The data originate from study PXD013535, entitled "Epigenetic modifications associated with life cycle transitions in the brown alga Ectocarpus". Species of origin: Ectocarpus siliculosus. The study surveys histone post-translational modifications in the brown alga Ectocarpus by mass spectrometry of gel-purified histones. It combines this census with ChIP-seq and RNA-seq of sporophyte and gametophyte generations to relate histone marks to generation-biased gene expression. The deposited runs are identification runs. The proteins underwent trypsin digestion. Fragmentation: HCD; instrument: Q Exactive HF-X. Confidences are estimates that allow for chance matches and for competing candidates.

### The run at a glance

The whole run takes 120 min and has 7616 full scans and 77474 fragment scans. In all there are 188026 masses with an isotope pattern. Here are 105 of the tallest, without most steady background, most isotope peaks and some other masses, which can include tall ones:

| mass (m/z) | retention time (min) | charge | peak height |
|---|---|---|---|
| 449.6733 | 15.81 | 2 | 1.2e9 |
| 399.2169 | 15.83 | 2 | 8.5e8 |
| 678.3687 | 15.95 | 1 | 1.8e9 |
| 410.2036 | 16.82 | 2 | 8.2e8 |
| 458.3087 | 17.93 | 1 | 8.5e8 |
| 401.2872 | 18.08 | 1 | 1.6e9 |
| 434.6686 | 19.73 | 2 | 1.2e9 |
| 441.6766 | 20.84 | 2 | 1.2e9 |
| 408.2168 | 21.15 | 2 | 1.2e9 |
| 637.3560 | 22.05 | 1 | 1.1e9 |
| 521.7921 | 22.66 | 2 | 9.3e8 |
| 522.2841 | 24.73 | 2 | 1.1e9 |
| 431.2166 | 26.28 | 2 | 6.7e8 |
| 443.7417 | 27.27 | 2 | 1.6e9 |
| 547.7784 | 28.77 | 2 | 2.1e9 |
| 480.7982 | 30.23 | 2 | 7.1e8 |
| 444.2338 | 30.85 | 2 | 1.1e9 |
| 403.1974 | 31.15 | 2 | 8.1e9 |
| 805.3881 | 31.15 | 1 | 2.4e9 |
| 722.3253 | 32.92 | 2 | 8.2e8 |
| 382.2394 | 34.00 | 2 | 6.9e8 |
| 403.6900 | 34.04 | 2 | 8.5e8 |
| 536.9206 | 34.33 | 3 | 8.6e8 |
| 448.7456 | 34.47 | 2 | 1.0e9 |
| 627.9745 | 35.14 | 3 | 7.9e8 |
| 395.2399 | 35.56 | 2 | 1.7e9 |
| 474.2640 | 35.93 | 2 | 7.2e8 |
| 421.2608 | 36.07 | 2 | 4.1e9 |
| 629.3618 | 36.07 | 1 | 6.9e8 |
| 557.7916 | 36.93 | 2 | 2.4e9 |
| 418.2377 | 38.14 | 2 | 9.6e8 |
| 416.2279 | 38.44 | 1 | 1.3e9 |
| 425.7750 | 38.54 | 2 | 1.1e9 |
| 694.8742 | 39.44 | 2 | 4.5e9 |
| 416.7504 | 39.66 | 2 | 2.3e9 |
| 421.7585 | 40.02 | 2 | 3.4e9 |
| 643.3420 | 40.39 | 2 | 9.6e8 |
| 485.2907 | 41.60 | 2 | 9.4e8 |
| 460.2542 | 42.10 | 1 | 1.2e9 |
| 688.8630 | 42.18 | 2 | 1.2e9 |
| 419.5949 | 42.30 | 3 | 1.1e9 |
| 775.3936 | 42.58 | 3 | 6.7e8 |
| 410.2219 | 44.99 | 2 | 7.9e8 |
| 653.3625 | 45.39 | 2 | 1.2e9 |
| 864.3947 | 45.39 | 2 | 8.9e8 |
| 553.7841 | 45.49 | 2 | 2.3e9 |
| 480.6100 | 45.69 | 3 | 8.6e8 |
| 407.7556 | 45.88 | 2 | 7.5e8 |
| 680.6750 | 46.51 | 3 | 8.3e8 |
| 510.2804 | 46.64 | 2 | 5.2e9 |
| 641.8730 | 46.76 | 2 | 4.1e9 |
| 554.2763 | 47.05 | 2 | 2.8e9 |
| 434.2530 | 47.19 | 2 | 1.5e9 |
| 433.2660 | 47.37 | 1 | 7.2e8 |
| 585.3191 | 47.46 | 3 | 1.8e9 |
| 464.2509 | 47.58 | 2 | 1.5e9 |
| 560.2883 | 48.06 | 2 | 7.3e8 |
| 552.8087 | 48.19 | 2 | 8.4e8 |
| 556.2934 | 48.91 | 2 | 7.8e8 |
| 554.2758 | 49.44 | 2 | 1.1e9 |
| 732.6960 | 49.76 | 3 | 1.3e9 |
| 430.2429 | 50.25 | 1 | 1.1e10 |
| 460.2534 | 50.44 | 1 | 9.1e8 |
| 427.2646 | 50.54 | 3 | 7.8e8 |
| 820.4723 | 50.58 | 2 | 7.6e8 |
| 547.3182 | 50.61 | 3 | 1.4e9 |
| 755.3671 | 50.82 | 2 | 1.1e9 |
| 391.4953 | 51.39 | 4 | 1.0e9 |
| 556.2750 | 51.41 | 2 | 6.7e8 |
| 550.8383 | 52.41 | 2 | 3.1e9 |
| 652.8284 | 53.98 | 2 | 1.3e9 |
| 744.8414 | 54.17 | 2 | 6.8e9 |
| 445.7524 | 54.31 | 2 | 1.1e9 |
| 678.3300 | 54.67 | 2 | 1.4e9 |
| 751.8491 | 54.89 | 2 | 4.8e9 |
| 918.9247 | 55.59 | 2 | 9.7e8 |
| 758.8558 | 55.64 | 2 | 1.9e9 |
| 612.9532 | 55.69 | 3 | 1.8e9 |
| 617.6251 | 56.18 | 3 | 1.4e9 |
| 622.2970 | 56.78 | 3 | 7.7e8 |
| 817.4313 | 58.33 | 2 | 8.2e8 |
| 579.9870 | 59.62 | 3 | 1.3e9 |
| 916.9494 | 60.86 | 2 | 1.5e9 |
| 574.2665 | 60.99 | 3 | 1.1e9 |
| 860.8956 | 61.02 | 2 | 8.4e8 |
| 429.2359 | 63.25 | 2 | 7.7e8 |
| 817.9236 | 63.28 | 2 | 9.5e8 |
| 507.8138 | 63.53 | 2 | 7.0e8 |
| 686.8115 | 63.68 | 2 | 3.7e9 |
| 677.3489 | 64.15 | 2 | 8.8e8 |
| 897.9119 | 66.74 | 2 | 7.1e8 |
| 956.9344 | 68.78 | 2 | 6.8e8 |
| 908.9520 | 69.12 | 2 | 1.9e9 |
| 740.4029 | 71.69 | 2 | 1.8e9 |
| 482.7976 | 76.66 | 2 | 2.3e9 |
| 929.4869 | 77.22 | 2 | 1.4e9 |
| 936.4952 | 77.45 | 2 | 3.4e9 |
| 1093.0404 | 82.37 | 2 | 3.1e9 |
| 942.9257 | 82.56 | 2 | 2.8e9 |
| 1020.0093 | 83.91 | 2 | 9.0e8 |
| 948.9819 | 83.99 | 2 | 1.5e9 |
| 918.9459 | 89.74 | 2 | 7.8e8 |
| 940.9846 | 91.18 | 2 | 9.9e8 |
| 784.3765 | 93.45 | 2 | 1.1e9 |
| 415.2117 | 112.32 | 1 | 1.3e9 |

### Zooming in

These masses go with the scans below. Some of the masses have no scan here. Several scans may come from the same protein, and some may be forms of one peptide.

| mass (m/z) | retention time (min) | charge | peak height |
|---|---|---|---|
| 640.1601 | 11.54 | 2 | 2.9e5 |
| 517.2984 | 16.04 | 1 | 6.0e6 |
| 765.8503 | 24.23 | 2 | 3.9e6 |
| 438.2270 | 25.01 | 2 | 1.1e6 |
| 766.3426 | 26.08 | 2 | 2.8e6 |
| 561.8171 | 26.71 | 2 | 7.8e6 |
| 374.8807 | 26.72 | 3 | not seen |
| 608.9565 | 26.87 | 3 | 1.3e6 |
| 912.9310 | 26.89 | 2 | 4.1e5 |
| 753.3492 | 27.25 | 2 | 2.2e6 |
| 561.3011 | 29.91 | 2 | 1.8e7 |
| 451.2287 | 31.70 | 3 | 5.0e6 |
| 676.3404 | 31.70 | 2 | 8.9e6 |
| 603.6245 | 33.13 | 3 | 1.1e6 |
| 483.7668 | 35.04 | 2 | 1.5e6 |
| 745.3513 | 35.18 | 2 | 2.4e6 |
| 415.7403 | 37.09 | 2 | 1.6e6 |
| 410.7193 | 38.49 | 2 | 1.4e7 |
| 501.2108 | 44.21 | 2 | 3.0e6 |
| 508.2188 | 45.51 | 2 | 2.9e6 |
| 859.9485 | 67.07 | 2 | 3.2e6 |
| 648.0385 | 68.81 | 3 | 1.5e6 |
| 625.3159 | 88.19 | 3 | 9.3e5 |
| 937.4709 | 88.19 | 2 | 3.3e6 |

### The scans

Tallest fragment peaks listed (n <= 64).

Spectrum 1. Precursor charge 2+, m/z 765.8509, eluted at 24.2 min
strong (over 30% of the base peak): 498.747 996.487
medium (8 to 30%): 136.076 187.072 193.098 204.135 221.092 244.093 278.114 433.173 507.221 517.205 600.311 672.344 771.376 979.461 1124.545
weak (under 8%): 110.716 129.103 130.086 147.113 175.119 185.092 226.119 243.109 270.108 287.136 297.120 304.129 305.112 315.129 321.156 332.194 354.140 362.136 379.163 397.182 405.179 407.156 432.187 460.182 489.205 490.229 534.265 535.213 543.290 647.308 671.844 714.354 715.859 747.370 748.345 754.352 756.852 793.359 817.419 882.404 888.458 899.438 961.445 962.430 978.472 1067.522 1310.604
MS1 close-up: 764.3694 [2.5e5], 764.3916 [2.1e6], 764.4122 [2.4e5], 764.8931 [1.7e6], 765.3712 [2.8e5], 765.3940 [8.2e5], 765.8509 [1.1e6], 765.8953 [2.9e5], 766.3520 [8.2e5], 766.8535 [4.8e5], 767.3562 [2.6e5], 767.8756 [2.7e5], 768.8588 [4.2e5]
Assignments:
996.487	y_10
498.747	y_10^2+
517.205	b_6-18
771.376	y_8
507.221	a_6
193.098	a_2
1124.545	y_12
979.461	y_10-17
600.311	y_6
244.093	internal-GEG
278.114	b_3
136.076	Y immonium
187.072	internal-GE
221.092	b_2
204.135	y_2
543.290	y_5
535.213	b_6
226.119	internal-PQ
1067.522	y_11
756.852	precursor-18^2+
129.103	y_1-18
147.113	y_1
490.229	y_10-17^2+
407.156	b_4
714.354	y_7
379.163	a_4
315.129	internal-GEGA
1310.604	y_14
882.404	y_9-17
899.438	y_9
397.182	internal-PQGN
754.352	y_8-17
332.194	y_3
534.265	y_11^2+
243.109	internal-NQ
130.086	y_1-17
Call: GYGEGAPQGNGPNQGK (99%)

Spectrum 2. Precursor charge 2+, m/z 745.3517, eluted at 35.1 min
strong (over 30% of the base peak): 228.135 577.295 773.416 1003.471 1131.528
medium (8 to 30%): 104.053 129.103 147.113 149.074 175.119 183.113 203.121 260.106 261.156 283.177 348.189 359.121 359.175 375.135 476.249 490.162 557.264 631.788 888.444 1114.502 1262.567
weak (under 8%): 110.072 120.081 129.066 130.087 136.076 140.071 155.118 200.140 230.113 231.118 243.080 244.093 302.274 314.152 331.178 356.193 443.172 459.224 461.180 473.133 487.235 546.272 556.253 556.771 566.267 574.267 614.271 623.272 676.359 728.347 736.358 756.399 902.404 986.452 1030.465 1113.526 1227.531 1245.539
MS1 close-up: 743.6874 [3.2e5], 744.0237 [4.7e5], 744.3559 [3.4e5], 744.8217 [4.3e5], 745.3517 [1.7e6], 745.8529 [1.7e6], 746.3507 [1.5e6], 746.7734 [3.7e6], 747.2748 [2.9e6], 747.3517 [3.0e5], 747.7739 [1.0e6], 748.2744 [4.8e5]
Assignments:
228.135	b_3
773.416	y_7
1003.471	y_9
577.295	y_5
1131.528	y_10
348.189	y_3
260.106	internal-MQ
1114.502	y_10-17
129.103	y_1-18
888.444	y_8
1262.567	y_11
104.053	M immonium
359.175	b_4
476.249	y_4
490.162	internal-MQDD
147.113	y_1
557.264	y_10-18^2+
203.121	internal-VM-28
375.135	internal-MQD
359.121	internal-QDD
261.156	y_2
631.788	y_11^2+
231.118	internal-VM
623.272	y_11-17^2+
1113.526	y_10-18
459.224	y_4-17
129.066	b_2
566.267	y_10^2+
244.093	internal-QD
130.087	y_1-17
200.140	a_3
331.178	a_4
230.113	internal-TQ
487.235	b_5
986.452	y_9-17
676.359	y_6
1245.539	y_11-17
Call: GAVMQDDPVTQSNK (99%)

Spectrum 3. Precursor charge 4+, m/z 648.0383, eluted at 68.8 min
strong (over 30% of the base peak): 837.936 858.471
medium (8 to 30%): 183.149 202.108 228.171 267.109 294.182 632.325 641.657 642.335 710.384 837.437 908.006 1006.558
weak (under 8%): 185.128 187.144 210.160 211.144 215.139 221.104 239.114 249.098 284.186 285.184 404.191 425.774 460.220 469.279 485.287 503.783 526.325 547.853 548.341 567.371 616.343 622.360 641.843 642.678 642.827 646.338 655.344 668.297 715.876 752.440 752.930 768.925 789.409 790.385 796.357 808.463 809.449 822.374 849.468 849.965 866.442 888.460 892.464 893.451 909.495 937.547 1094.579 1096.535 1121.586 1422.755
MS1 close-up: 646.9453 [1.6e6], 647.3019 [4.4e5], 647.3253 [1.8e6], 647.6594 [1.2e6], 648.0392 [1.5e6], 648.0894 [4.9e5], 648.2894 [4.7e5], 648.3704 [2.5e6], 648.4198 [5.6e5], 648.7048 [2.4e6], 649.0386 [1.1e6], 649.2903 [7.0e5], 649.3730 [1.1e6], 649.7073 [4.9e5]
Assignments: nothing assigned
Call: not identified

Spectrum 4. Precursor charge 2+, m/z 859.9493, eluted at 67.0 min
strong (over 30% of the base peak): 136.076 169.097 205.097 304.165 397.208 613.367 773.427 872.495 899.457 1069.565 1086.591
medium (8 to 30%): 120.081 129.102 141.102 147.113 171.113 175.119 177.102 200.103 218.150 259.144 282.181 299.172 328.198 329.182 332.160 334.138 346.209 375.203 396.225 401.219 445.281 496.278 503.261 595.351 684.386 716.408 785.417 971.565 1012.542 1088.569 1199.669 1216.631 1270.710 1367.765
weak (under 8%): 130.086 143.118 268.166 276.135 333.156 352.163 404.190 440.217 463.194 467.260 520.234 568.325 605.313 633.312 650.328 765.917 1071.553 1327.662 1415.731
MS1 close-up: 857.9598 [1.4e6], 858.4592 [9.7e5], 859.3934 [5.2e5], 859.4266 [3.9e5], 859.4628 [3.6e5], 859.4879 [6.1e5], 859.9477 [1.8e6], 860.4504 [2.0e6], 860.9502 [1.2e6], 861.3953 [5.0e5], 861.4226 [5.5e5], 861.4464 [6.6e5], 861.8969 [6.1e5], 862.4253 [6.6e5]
Assignments:
613.367	y_6
304.165	b_3
205.097	b_2
1069.565	y_11
899.457	y_9
169.097	internal-PA
1216.631	y_12
346.209	y_3
375.203	b_4
785.417	y_8
177.102	a_2
120.081	F immonium
200.103	internal-AQ
129.102	y_1-18
218.150	y_2
299.172	internal-VAQ
329.182	y_3-17
328.198	y_3-18
445.281	y_4
147.113	y_1
171.113	internal-VA
141.102	internal-PA-28
1012.542	y_10
396.225	internal-PAVQ
503.261	b_5
333.156	internal-QFG
404.190	internal-AQFG
276.135	internal-QF
130.086	y_1-17
650.328	b_6
467.260	internal-PAVQA
1327.662	y_13-17
1415.731	y_14
143.118	internal-VA-28
268.166	internal-PAV
Call: GFVAQFGINGDPAVQAK (99%)

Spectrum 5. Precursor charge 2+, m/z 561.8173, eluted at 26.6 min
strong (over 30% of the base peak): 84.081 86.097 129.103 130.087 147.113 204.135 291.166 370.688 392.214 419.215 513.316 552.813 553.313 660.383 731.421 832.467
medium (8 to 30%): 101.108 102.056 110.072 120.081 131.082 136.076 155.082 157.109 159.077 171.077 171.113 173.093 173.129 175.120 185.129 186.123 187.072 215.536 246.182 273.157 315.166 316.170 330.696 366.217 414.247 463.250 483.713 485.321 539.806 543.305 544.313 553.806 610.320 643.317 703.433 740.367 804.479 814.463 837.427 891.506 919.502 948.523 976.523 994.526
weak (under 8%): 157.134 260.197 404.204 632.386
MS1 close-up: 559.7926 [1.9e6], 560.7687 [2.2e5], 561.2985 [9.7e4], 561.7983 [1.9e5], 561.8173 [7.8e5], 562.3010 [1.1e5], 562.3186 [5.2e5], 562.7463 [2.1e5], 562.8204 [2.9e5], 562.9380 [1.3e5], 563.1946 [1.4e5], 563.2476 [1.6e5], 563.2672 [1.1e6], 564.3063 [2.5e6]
Assignments:
129.103	y_1-18
204.135	y_2
147.113	y_1
291.166	y_3
553.313	precursor-18^2+ isotope
84.081	K-17 immonium
731.421	b_7
552.813	precursor-18^2+
513.316	b_5
392.214	y_4
130.087	y_1-17
832.467	b_8
660.383	b_6
186.123	y_2-18
120.081	F immonium
919.502	b_9
976.523	b_10
463.250	y_5
366.217	b_7^2+
159.077	internal-GT
891.506	a_9
610.320	y_6
814.463	b_8-18
273.157	y_3-18
131.082	internal-GT-28
330.696	b_6^2+
485.321	a_5
101.108	K immonium
948.523	y_10-18
155.082	internal-AT-18
414.247	b_4
173.093	internal-AT
632.386	a_6
Call: RGTVVFATSGK (99%)

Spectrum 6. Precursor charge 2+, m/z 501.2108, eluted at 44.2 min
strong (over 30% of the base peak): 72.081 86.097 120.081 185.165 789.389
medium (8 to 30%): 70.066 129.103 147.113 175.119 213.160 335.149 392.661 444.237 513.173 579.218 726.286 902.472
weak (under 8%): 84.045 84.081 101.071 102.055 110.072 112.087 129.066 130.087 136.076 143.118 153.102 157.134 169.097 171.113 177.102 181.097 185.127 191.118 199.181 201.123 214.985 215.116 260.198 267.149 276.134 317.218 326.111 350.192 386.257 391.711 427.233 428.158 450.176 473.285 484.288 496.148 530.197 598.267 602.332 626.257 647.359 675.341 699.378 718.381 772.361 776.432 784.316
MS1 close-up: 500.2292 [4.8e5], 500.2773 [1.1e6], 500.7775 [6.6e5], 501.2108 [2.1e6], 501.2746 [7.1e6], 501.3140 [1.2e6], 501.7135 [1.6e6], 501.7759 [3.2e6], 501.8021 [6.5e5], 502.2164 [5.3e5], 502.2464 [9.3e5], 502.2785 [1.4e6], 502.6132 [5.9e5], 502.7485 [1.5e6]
Assignments:
120.081	F immonium
335.149	y_2
175.119	y_1
726.286	y_5
579.218	y_4
84.045	E-18 immonium
450.176	y_3
129.066	b_2
276.134	b_3
101.071	a_2
112.087	R-17 immonium
102.055	E immonium
Call: AGFFEDC[+57.0215]R (99%)

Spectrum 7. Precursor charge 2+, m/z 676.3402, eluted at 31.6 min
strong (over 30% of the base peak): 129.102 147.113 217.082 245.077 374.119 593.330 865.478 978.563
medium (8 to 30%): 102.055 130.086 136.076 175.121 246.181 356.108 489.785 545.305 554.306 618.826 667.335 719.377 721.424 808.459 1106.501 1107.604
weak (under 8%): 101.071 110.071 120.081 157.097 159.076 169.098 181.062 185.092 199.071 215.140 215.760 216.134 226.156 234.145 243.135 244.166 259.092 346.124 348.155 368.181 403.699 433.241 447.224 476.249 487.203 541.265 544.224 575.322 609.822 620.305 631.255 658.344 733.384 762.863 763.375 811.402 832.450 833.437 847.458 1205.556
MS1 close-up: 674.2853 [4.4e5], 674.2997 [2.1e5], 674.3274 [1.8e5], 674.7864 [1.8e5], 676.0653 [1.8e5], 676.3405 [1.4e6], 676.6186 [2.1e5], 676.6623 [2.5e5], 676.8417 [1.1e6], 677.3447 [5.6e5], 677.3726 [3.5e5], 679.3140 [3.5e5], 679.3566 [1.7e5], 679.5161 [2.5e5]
Assignments:
245.077	b_2
374.119	b_3
865.478	y_8
147.113	y_1
217.082	a_2
129.102	y_1-18
593.330	y_5
978.563	y_9
130.086	y_1-17
489.785	y_9^2+
554.306	y_10^2+
136.076	Y immonium
246.181	y_2
545.305	y_10-18^2+
808.459	y_7
1107.604	y_10
667.335	precursor-18^2+
356.108	b_3-18
721.424	y_6
1106.501	b_10
618.826	y_11^2+
102.055	E immonium
215.140	internal-EL-28
447.224	internal-PSYV
487.203	b_4
185.092	internal-PS
575.322	y_5-18
216.134	internal-SK
348.155	internal-PSY
433.241	y_8^2+
609.822	y_11-18^2+
346.124	a_3
631.255	b_6
226.156	internal-KP
157.097	internal-PS-28
476.249	internal-KPSY
259.092	internal-EE
544.224	b_5
243.135	internal-EL
Call: DEELGSKPSYVK (99%)

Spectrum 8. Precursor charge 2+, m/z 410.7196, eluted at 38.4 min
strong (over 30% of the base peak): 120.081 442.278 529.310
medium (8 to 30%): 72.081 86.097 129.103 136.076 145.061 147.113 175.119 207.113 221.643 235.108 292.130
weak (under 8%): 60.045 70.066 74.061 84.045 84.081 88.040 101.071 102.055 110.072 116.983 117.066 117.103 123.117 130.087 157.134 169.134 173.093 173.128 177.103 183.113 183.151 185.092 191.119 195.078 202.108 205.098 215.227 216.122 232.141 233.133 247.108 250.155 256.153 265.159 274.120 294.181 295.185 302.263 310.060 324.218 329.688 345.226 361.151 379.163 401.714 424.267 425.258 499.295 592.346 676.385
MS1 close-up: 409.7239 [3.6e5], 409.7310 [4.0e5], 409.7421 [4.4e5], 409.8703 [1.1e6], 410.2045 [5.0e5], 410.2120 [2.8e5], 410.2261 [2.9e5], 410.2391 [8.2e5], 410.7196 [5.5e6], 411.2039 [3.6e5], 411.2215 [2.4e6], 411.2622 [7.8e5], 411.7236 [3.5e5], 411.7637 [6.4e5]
Assignments:
120.081	F immonium
442.278	y_4
529.310	y_5
86.097	L/I immonium
221.643	y_4^2+
145.061	b_2
175.119	y_1
292.130	b_3
235.108	internal-FS
207.113	internal-FS-28
70.066	P immonium
117.066	a_2
177.103	internal-GF-28
232.141	y_2
60.045	a_1
345.226	y_3
265.159	y_5^2+
676.385	y_6
256.153	y_5-18^2+
329.688	y_6-18^2+
379.163	b_4
274.120	b_3-18
205.098	internal-GF
401.714	precursor-18^2+
361.151	b_4-18
185.092	internal-SP
424.267	y_4-18
Call: SGFSPIGR (99%)

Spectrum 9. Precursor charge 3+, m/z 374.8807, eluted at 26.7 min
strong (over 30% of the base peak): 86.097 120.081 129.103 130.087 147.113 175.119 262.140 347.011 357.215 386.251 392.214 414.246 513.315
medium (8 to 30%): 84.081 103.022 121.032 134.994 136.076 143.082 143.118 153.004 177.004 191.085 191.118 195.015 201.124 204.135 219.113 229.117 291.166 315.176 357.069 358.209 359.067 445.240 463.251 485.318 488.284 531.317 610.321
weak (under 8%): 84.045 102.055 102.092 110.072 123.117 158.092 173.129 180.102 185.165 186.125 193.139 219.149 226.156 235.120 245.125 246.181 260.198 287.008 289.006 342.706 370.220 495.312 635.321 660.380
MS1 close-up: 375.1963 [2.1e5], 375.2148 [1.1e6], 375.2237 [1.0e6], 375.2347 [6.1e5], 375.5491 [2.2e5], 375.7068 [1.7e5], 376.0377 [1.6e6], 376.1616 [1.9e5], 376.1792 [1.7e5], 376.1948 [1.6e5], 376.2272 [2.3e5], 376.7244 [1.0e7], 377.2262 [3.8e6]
Same neutral mass as scan 5, in a different charge state and at about the same time. Recurring here: scan 5's b_5, b_6, y_1, y_2, y_3, y_4, y_5 and y_6.
Assignments:
120.081	F immonium
147.113	y_1
130.087	y_1-17
414.246	b_4
129.103	y_1-18
357.215	internal-GTVV
513.315	b_5
386.251	a_4
392.214	y_4
463.251	y_5
291.166	y_3
610.321	y_6
84.081	K-17 immonium
485.318	a_5
204.135	y_2
201.124	internal-TV
315.176	b_3
191.118	internal-FA-28
219.113	internal-FA
445.240	y_5-18
173.129	internal-TV-28
660.380	b_6
186.125	y_2-18
158.092	b_3^2+
Call: RGTVVFATSGK (99%)

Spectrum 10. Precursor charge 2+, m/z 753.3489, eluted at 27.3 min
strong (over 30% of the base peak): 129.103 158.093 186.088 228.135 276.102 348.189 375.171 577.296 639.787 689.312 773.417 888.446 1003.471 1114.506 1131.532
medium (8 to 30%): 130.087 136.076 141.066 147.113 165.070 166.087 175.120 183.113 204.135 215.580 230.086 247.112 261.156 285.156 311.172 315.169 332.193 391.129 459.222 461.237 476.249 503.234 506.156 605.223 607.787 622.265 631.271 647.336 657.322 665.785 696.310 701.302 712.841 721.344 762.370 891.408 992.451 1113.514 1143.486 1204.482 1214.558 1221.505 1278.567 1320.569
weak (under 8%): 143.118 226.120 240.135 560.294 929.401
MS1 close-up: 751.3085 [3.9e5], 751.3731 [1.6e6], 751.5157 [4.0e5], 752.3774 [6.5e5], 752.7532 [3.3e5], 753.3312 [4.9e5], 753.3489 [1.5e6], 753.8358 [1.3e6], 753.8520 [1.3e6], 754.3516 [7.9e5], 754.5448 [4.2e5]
Against scan 2, the neutral mass is about 15.99 Da heavier. Recurring here: scan 2's y_2, y_3, y_4, y_5, y_7, y_8, y_9 and y_10. Moved by the same mass, divided by the ion's charge: scan 2's b_4 to 375.171, b_5 to 503.234, y_11 to 1278.567, y_11^2+ to 639.787.
Assignments:
773.417	y_7
577.296	y_5
228.135	b_3
1003.471	y_9
348.189	y_3
1131.532	y_10
375.171	b_4
888.446	y_8
129.103	y_1-18
639.787	y_11^2+
276.102	internal-M[+15.9949]Q
1114.506	y_10-17
476.249	y_4
147.113	y_1
506.156	internal-M[+15.9949]QDD
247.112	internal-VM[+15.9949]
261.156	y_2
391.129	internal-M[+15.9949]QD
607.787	y_11-64^2+
1278.567	y_11
459.222	y_4-17
311.172	b_4-64
631.271	y_11-17^2+
503.234	b_5
1113.514	y_10-18
130.087	y_1-17
929.401	b_9
Call: GAVM[+15.9949]QDDPVTQSNK (99%)

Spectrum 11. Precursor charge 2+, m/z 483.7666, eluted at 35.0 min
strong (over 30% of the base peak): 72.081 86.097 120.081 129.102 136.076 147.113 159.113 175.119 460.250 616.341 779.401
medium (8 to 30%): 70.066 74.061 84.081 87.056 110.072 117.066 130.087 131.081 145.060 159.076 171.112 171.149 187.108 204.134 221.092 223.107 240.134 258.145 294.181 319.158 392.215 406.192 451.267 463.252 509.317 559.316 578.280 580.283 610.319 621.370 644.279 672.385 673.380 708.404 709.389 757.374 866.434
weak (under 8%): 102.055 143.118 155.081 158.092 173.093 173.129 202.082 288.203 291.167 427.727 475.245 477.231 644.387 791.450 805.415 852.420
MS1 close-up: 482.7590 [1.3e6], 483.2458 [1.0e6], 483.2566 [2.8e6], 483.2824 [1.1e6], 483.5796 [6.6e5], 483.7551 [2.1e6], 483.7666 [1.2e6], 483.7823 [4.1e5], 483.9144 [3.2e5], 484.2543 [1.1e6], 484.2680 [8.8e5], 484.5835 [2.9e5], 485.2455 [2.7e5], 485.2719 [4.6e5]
Relative to scan 5, this peptide measures about 156.10 Da lighter. The peaks in common include that scan's y_1, y_2, y_3, y_4, y_5 and y_6. Moved by the same mass: scan 5's b_4 to 258.145 (b_3 here).
Assignments:
72.081	V immonium
129.102	y_1-18
120.081	F immonium
147.113	y_1
240.134	b_3-18
610.319	y_6
187.108	y_2-17
709.389	y_7
130.087	y_1-17
84.081	K-17 immonium
204.134	y_2
159.076	b_2
258.145	b_3
131.081	a_2
463.252	y_5
392.215	y_4
74.061	T immonium
291.167	y_3
Call: GTVVFATSGK (99%)

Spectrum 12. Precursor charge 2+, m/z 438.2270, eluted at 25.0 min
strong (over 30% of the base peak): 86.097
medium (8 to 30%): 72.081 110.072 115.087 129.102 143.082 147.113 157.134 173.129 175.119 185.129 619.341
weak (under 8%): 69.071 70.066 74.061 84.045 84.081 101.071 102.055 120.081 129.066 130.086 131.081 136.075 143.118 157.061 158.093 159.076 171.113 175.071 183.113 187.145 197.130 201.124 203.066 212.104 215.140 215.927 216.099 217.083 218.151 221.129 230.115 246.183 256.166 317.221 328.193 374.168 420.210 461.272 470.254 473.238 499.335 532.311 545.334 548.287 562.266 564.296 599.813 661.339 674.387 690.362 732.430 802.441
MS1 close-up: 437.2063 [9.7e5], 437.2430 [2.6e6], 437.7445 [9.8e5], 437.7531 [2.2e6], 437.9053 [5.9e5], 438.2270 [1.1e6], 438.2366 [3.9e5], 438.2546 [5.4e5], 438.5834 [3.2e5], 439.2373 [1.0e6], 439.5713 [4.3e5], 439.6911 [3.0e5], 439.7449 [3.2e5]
Assignments:
86.097	L/I immonium
129.102	y_1-18
72.081	V immonium
147.113	y_1
101.071	Q immonium
84.081	K-17 immonium
201.124	y_2-17
545.334	y_5
175.071	a_2
218.151	y_2
130.086	y_1-17
203.066	b_2
84.045	Q-17 immonium
328.193	y_6-18^2+
317.221	y_3
Call: SDQDLVAK (75%) or TNDEVAVK (5%)
The fragments do not clearly separate these candidates.

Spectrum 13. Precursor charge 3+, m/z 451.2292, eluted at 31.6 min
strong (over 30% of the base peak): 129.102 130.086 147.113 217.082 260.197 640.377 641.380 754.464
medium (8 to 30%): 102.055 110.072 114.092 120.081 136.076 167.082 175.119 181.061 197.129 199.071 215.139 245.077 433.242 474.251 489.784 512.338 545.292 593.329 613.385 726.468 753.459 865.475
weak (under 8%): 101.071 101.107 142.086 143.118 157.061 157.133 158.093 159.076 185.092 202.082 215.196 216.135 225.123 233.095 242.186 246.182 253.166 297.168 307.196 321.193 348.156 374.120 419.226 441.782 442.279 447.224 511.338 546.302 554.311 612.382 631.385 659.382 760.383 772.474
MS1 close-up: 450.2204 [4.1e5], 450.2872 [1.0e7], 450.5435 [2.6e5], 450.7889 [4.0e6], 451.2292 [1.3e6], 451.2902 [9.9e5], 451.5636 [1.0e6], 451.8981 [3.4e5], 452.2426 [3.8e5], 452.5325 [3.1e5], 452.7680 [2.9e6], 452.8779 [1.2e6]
Same neutral mass as scan 7, in a different charge state and at about the same time. Recurring here: scan 7's b_3, y_1, y_2, y_5, y_8, y_8^2+, y_9^2+ and y_10^2+.
Assignments:
129.102	y_1-18
147.113	y_1
130.086	y_1-17
217.082	a_2
245.077	b_2
433.242	y_8^2+
593.329	y_5
136.076	Y immonium
102.055	E immonium
489.784	y_9^2+
865.475	y_8
374.120	b_3
348.156	internal-PSY
297.168	y_5^2+
554.311	y_10^2+
246.182	y_2
447.224	internal-PSYV
101.107	K immonium
Call: DEELGSKPSYVK (99%)

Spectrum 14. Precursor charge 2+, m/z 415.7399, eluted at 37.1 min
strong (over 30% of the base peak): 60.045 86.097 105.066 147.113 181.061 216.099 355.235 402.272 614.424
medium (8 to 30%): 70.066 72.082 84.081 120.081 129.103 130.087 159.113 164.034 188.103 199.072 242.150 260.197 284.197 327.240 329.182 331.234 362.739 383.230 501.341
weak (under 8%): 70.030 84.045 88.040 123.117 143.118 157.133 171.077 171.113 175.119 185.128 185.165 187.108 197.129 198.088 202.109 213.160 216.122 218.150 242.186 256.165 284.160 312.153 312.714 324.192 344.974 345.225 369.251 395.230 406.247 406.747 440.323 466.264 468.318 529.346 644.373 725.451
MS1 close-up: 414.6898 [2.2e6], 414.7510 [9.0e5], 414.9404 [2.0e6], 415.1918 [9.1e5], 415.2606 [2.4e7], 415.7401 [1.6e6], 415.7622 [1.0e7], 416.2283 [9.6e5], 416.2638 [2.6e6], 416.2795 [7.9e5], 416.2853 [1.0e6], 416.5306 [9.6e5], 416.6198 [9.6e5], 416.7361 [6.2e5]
Assignments:
147.113	y_1
402.272	y_4
86.097	L/I immonium
501.341	y_5
129.103	y_1-18
331.234	y_3
84.081	K-17 immonium
130.087	y_1-17
72.082	V immonium
218.150	y_2
Call: NNTVALAK (80%) or SVDALAVR (15%)
The fragments do not clearly separate these candidates.

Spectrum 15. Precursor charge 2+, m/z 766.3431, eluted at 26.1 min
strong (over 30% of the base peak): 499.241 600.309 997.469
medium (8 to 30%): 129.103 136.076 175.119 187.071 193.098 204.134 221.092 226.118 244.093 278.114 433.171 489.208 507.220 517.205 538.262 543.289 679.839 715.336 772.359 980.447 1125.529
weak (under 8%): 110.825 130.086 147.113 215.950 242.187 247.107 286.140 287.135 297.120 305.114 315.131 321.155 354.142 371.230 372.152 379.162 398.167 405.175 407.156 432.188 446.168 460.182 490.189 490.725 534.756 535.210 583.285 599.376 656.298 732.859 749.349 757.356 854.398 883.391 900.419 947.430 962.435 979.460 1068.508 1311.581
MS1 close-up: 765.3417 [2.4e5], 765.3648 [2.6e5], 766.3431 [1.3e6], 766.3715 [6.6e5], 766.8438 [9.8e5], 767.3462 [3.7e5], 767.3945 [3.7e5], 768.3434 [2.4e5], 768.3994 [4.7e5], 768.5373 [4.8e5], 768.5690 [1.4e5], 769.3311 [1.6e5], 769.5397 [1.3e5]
Relative to scan 1, this peptide measures about 0.98 Da heavier. The peaks in common include scan 1's b_2, b_3, b_4, b_6, y_1, y_2, y_5 and y_6. Moved by the same mass, divided by the ion's charge: that scan's y_7 to 715.336, y_8 to 772.359, y_9 to 900.419, y_10 to 997.469, y_10^2+ to 499.241.
Assignments:
997.469	y_10
600.309	y_6
499.241	y_10^2+
517.205	b_6-18
772.359	y_8
507.220	a_6
129.103	y_1-18
244.093	internal-GEG
193.098	a_2
136.076	Y immonium
1125.529	y_12
221.092	b_2
278.114	b_3
187.071	internal-GE
204.134	y_2
715.336	y_7
980.447	y_10-17
226.118	internal-PQ
543.289	y_5
535.210	b_6
398.167	internal-PQGN[+0.9840]
490.725	y_10-17^2+
147.113	y_1
1068.508	y_11
315.131	internal-GEGA
407.156	b_4
379.162	a_4
900.419	y_9
883.391	y_9-17
1311.581	y_14
130.086	y_1-17
656.298	y_14^2+
534.756	y_11^2+
583.285	y_6-17
446.168	b_5-18
Call: GYGEGAPQGN[+0.9840]GPNQGK (99%)

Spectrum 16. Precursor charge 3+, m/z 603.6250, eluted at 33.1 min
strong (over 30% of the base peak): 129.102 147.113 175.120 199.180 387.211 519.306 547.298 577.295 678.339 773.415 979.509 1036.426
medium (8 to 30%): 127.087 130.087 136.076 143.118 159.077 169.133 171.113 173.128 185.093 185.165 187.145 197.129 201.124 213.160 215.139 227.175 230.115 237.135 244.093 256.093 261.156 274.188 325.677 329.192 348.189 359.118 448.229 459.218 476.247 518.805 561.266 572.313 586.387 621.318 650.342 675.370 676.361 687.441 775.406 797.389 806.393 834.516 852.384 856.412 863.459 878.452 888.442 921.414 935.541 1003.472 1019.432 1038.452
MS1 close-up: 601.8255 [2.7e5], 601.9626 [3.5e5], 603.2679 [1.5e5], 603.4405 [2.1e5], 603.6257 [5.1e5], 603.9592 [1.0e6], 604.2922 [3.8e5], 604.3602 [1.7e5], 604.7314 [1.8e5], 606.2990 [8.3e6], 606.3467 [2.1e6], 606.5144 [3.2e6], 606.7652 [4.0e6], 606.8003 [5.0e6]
Against scan 2, this peptide measures about 319.16 Da heavier. Shared peaks include scan 2's y_2, y_3, y_4, y_5, y_6, y_7, y_8 and y_9. Shifted by that mass: that scan's b_2 to 448.229 (b_4 here), b_3 to 547.298 (b_5 here), b_4 to 678.339 (b_6 here), b_5 to 806.393 (b_7 here).
Assignments:
547.298	b_5
773.415	y_7
577.295	y_5
678.339	b_6
129.102	y_1-18
387.211	y_7^2+
519.306	a_5
147.113	y_1
676.361	y_6
348.189	y_3
169.133	internal-PV-28
136.076	Y immonium
171.113	internal-AV
1003.472	y_9
143.118	internal-AV-28
261.156	y_2
130.087	y_1-17
888.442	y_8
448.229	b_4
650.342	a_6
806.393	b_7
459.218	y_4-17
359.118	internal-QDD
197.129	internal-PV
476.247	y_4
230.115	y_4-17^2+
201.124	internal-VT
1019.432	b_9-17
244.093	internal-QD
173.128	internal-VT-28
Call: YRGAVMQDDPVTQSNK (99%)

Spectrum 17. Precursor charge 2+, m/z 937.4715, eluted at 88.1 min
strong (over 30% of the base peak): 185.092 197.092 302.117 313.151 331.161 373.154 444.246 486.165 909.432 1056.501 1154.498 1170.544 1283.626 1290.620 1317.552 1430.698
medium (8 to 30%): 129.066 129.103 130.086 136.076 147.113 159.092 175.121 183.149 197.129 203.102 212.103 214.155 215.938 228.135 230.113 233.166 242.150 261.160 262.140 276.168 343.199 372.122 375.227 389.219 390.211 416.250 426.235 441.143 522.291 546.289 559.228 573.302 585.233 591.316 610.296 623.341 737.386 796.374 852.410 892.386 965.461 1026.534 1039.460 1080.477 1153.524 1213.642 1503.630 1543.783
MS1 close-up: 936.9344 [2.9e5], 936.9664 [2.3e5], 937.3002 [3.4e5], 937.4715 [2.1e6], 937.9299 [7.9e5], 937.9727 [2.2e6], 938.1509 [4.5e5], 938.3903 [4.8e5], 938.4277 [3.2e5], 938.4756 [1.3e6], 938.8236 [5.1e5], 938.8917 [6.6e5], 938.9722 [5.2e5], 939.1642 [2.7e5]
Assignments:
1170.544	y_10
1430.698	y_12
1283.626	y_11
331.161	b_3
313.151	b_3-18
909.432	y_8
444.246	b_4
1056.501	y_9
185.092	b_2-18
737.386	y_6
262.140	y_2
522.291	y_4
242.150	internal-QL
230.113	internal-TQ
1543.783	y_13
591.316	b_5
1153.524	y_10-17
228.135	internal-IN
573.302	b_5-18
375.227	y_3
147.113	y_1
214.155	internal-QL-28
130.086	y_1-17
129.103	y_1-18
261.160	internal-LF
623.341	y_5
203.102	b_2
389.219	internal-QLF
343.199	internal-TQL
233.166	internal-LF-28
212.103	internal-TQ-18
416.250	a_4
426.235	b_4-18
852.410	y_7
Call: TTQLFINFGDNTFLDK (99%)

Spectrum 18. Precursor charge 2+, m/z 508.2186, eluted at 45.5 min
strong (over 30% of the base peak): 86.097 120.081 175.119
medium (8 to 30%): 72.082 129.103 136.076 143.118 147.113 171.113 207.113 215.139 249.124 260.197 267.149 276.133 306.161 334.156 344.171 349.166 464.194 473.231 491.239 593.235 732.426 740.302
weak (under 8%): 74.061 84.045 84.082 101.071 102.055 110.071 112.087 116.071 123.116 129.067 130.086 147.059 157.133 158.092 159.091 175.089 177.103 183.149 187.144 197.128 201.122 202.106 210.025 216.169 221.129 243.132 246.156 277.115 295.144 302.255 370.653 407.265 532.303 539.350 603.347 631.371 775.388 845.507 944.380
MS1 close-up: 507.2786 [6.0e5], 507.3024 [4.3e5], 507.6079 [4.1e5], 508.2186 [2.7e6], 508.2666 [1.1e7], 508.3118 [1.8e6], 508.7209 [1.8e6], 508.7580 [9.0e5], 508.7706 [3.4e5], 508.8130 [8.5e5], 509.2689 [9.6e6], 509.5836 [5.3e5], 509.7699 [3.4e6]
Compared with scan 6, the neutral mass is about 14.02 Da heavier. Shared peaks include scan 6's b_2, b_3 and y_1. Shifted by that mass: that scan's y_2 to 349.166, y_3 to 464.194, y_4 to 593.235, y_5 to 740.302.
Assignments:
120.081	F immonium
175.119	y_1
349.166	y_2
740.302	y_5
593.235	y_4
464.194	y_3
267.149	internal-FF-28
276.133	b_3
129.067	b_2
101.071	a_2
158.092	y_1-17
102.055	E immonium
112.087	R-17 immonium
370.653	y_5^2+
84.045	E-18 immonium
295.144	internal-FF
944.380	y_7
Call: AGFFEDC[+71.0371]R (75%)

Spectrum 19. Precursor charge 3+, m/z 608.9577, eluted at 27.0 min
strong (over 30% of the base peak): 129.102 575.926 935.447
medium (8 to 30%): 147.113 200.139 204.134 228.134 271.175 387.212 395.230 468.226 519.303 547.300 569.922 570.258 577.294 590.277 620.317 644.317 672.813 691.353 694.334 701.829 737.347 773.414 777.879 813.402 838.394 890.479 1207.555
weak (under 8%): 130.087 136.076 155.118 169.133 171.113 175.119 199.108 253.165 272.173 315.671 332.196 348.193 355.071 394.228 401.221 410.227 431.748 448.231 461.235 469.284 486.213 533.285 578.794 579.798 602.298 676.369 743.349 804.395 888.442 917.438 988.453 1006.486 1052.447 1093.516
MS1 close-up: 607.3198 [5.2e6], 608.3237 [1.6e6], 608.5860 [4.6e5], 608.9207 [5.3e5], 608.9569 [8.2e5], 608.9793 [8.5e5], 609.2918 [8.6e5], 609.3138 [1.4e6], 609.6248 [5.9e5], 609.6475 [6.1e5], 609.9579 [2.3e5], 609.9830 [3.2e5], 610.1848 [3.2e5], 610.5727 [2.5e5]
Relative to scan 16, this peptide measures about 16.00 Da heavier. The peaks in common include that scan's b_4, b_5, y_1, y_5, y_6, y_7, y_7^2+ and y_8. Shifted by that mass: that scan's b_6 to 694.334.
Assignments:
129.102	y_1-18
773.414	y_7
547.300	b_5
577.294	y_5
694.334	b_6
387.212	y_7^2+
147.113	y_1
519.303	a_5
1052.447	b_9
888.442	y_8
676.369	y_6
988.453	b_9-64
136.076	Y immonium
130.087	y_1-17
448.231	b_4
Call: YRGAVM[+15.9949]QDDPVTQSNK (99%)
Probable co-eluting peptide: AKAPIHNSAPTFEEQGK [z=3] - b_2 200.139, y_2 204.134, b_3 271.175, y_3 332.196, y_4 461.235, y_5 590.277, y_6 737.347, y_7 838.394, b_9 890.479, y_8 935.447, y_9 1006.486, y_10 1093.516, y_11 1207.555

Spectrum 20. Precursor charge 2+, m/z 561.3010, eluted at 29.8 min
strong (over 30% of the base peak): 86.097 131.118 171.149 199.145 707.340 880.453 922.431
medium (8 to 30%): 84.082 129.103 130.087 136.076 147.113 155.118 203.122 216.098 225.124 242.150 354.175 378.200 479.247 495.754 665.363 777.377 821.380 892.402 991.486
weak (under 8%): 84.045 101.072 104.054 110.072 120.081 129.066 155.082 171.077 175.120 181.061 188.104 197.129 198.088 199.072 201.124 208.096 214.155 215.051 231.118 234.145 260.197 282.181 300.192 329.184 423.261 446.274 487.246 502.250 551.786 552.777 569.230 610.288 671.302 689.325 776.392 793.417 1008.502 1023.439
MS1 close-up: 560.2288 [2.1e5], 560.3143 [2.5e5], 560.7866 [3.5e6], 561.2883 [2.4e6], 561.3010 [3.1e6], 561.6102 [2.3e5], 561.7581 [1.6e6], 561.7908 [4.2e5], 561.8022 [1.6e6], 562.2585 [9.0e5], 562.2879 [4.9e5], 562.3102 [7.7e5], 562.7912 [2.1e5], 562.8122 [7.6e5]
Assignments:
86.097	L/I immonium
880.453	y_8
242.150	b_2
129.103	y_1-18
147.113	y_1
225.124	b_2-17
495.754	y_9-18^2+
665.363	y_6
84.082	K-17 immonium
130.087	y_1-17
136.076	Y immonium
991.486	y_9-17
101.072	Q immonium
423.261	y_3
260.197	y_2
214.155	a_2
84.045	Q-17 immonium
776.392	y_7-17
329.184	b_3
793.417	y_7
Call: IQSQGNAYLK (99%)
Probable co-eluting peptide: VVTNPMTGSSK [z=2] - b_2 199.145, y_2 234.145, b_3 300.192, y_4 378.200, y_5 479.247, y_6 610.288, y_7 707.340, y_8 821.380, y_9 922.431

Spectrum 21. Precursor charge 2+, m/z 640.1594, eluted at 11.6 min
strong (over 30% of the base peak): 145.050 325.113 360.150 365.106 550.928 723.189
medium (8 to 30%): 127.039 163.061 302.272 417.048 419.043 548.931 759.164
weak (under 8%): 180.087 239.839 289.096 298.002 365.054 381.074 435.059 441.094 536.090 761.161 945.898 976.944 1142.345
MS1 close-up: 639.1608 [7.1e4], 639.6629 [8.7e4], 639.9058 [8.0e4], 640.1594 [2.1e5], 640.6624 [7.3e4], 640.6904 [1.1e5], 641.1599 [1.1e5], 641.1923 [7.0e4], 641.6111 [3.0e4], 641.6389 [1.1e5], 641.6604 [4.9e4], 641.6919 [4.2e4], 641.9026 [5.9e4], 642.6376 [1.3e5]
Assignments: nothing assigned
Call: unknown

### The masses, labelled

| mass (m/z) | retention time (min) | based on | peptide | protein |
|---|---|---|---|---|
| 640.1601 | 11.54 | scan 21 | no label | - |
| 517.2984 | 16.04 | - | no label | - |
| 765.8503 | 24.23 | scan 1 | GYGEGAPQGNGPNQGK | peptidylprolyl isomerase (D8LSI0) |
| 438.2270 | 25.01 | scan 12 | SDQDLVAK (uncertain) | Amine oxidase (D8LG87), if the peptide is right |
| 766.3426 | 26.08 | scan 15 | GYGEGAPQGN[+0.9840]GPNQGK | peptidylprolyl isomerase (D8LSI0) |
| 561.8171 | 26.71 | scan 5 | RGTVVFATSGK | peptidylprolyl isomerase (D8LSI0) |
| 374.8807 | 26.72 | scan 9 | RGTVVFATSGK | peptidylprolyl isomerase (D8LSI0) |
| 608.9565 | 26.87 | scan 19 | YRGAVM[+15.9949]QDDPVTQSNK | peptidylprolyl isomerase (D8LSI0) |
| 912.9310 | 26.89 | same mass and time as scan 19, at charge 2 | YRGAVM[+15.9949]QDDPVTQSNK | peptidylprolyl isomerase (D8LSI0) |
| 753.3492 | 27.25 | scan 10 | GAVM[+15.9949]QDDPVTQSNK | peptidylprolyl isomerase (D8LSI0) |
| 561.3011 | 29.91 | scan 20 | IQSQGNAYLK | peptidylprolyl isomerase (D8LSI0) |
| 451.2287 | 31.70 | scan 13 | DEELGSKPSYVK | peptidylprolyl isomerase (D8LSI0) |
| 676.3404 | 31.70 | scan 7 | DEELGSKPSYVK | peptidylprolyl isomerase (D8LSI0) |
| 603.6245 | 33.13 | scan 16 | YRGAVMQDDPVTQSNK | peptidylprolyl isomerase (D8LSI0) |
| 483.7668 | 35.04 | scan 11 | GTVVFATSGK | peptidylprolyl isomerase (D8LSI0) |
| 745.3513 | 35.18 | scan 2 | GAVMQDDPVTQSNK | peptidylprolyl isomerase (D8LSI0) |
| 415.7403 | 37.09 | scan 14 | NNTVALAK (uncertain) | - |
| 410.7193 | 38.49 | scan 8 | SGFSPIGR | peptidylprolyl isomerase (D8LSI0) |
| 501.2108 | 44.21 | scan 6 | AGFFEDC[+57.0215]R | peptidylprolyl isomerase (D8LSI0) |
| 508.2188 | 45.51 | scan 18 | AGFFEDC[+71.0371]R (uncertain) | peptidylprolyl isomerase (D8LSI0), if the peptide is right |
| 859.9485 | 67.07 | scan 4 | GFVAQFGINGDPAVQAK | peptidylprolyl isomerase (D8LSI0) |
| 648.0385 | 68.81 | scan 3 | no label | - |
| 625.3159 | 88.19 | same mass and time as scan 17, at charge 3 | TTQLFINFGDNTFLDK | peptidylprolyl isomerase (D8LSI0) |
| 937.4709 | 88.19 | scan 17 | TTQLFINFGDNTFLDK | peptidylprolyl isomerase (D8LSI0) |

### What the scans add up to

- Scans 1, 2, 4, 5, 6, 7, 8, 9, 10, 11, 13, 15, 16, 17, 19 and 20: 11 peptides of peptidylprolyl isomerase (Esi_0074_0004, D8LSI0). These scans cover residues 90-101, 136-143, 150-193 and 197-246 of its 269 residues. Scan 18 may belong here too.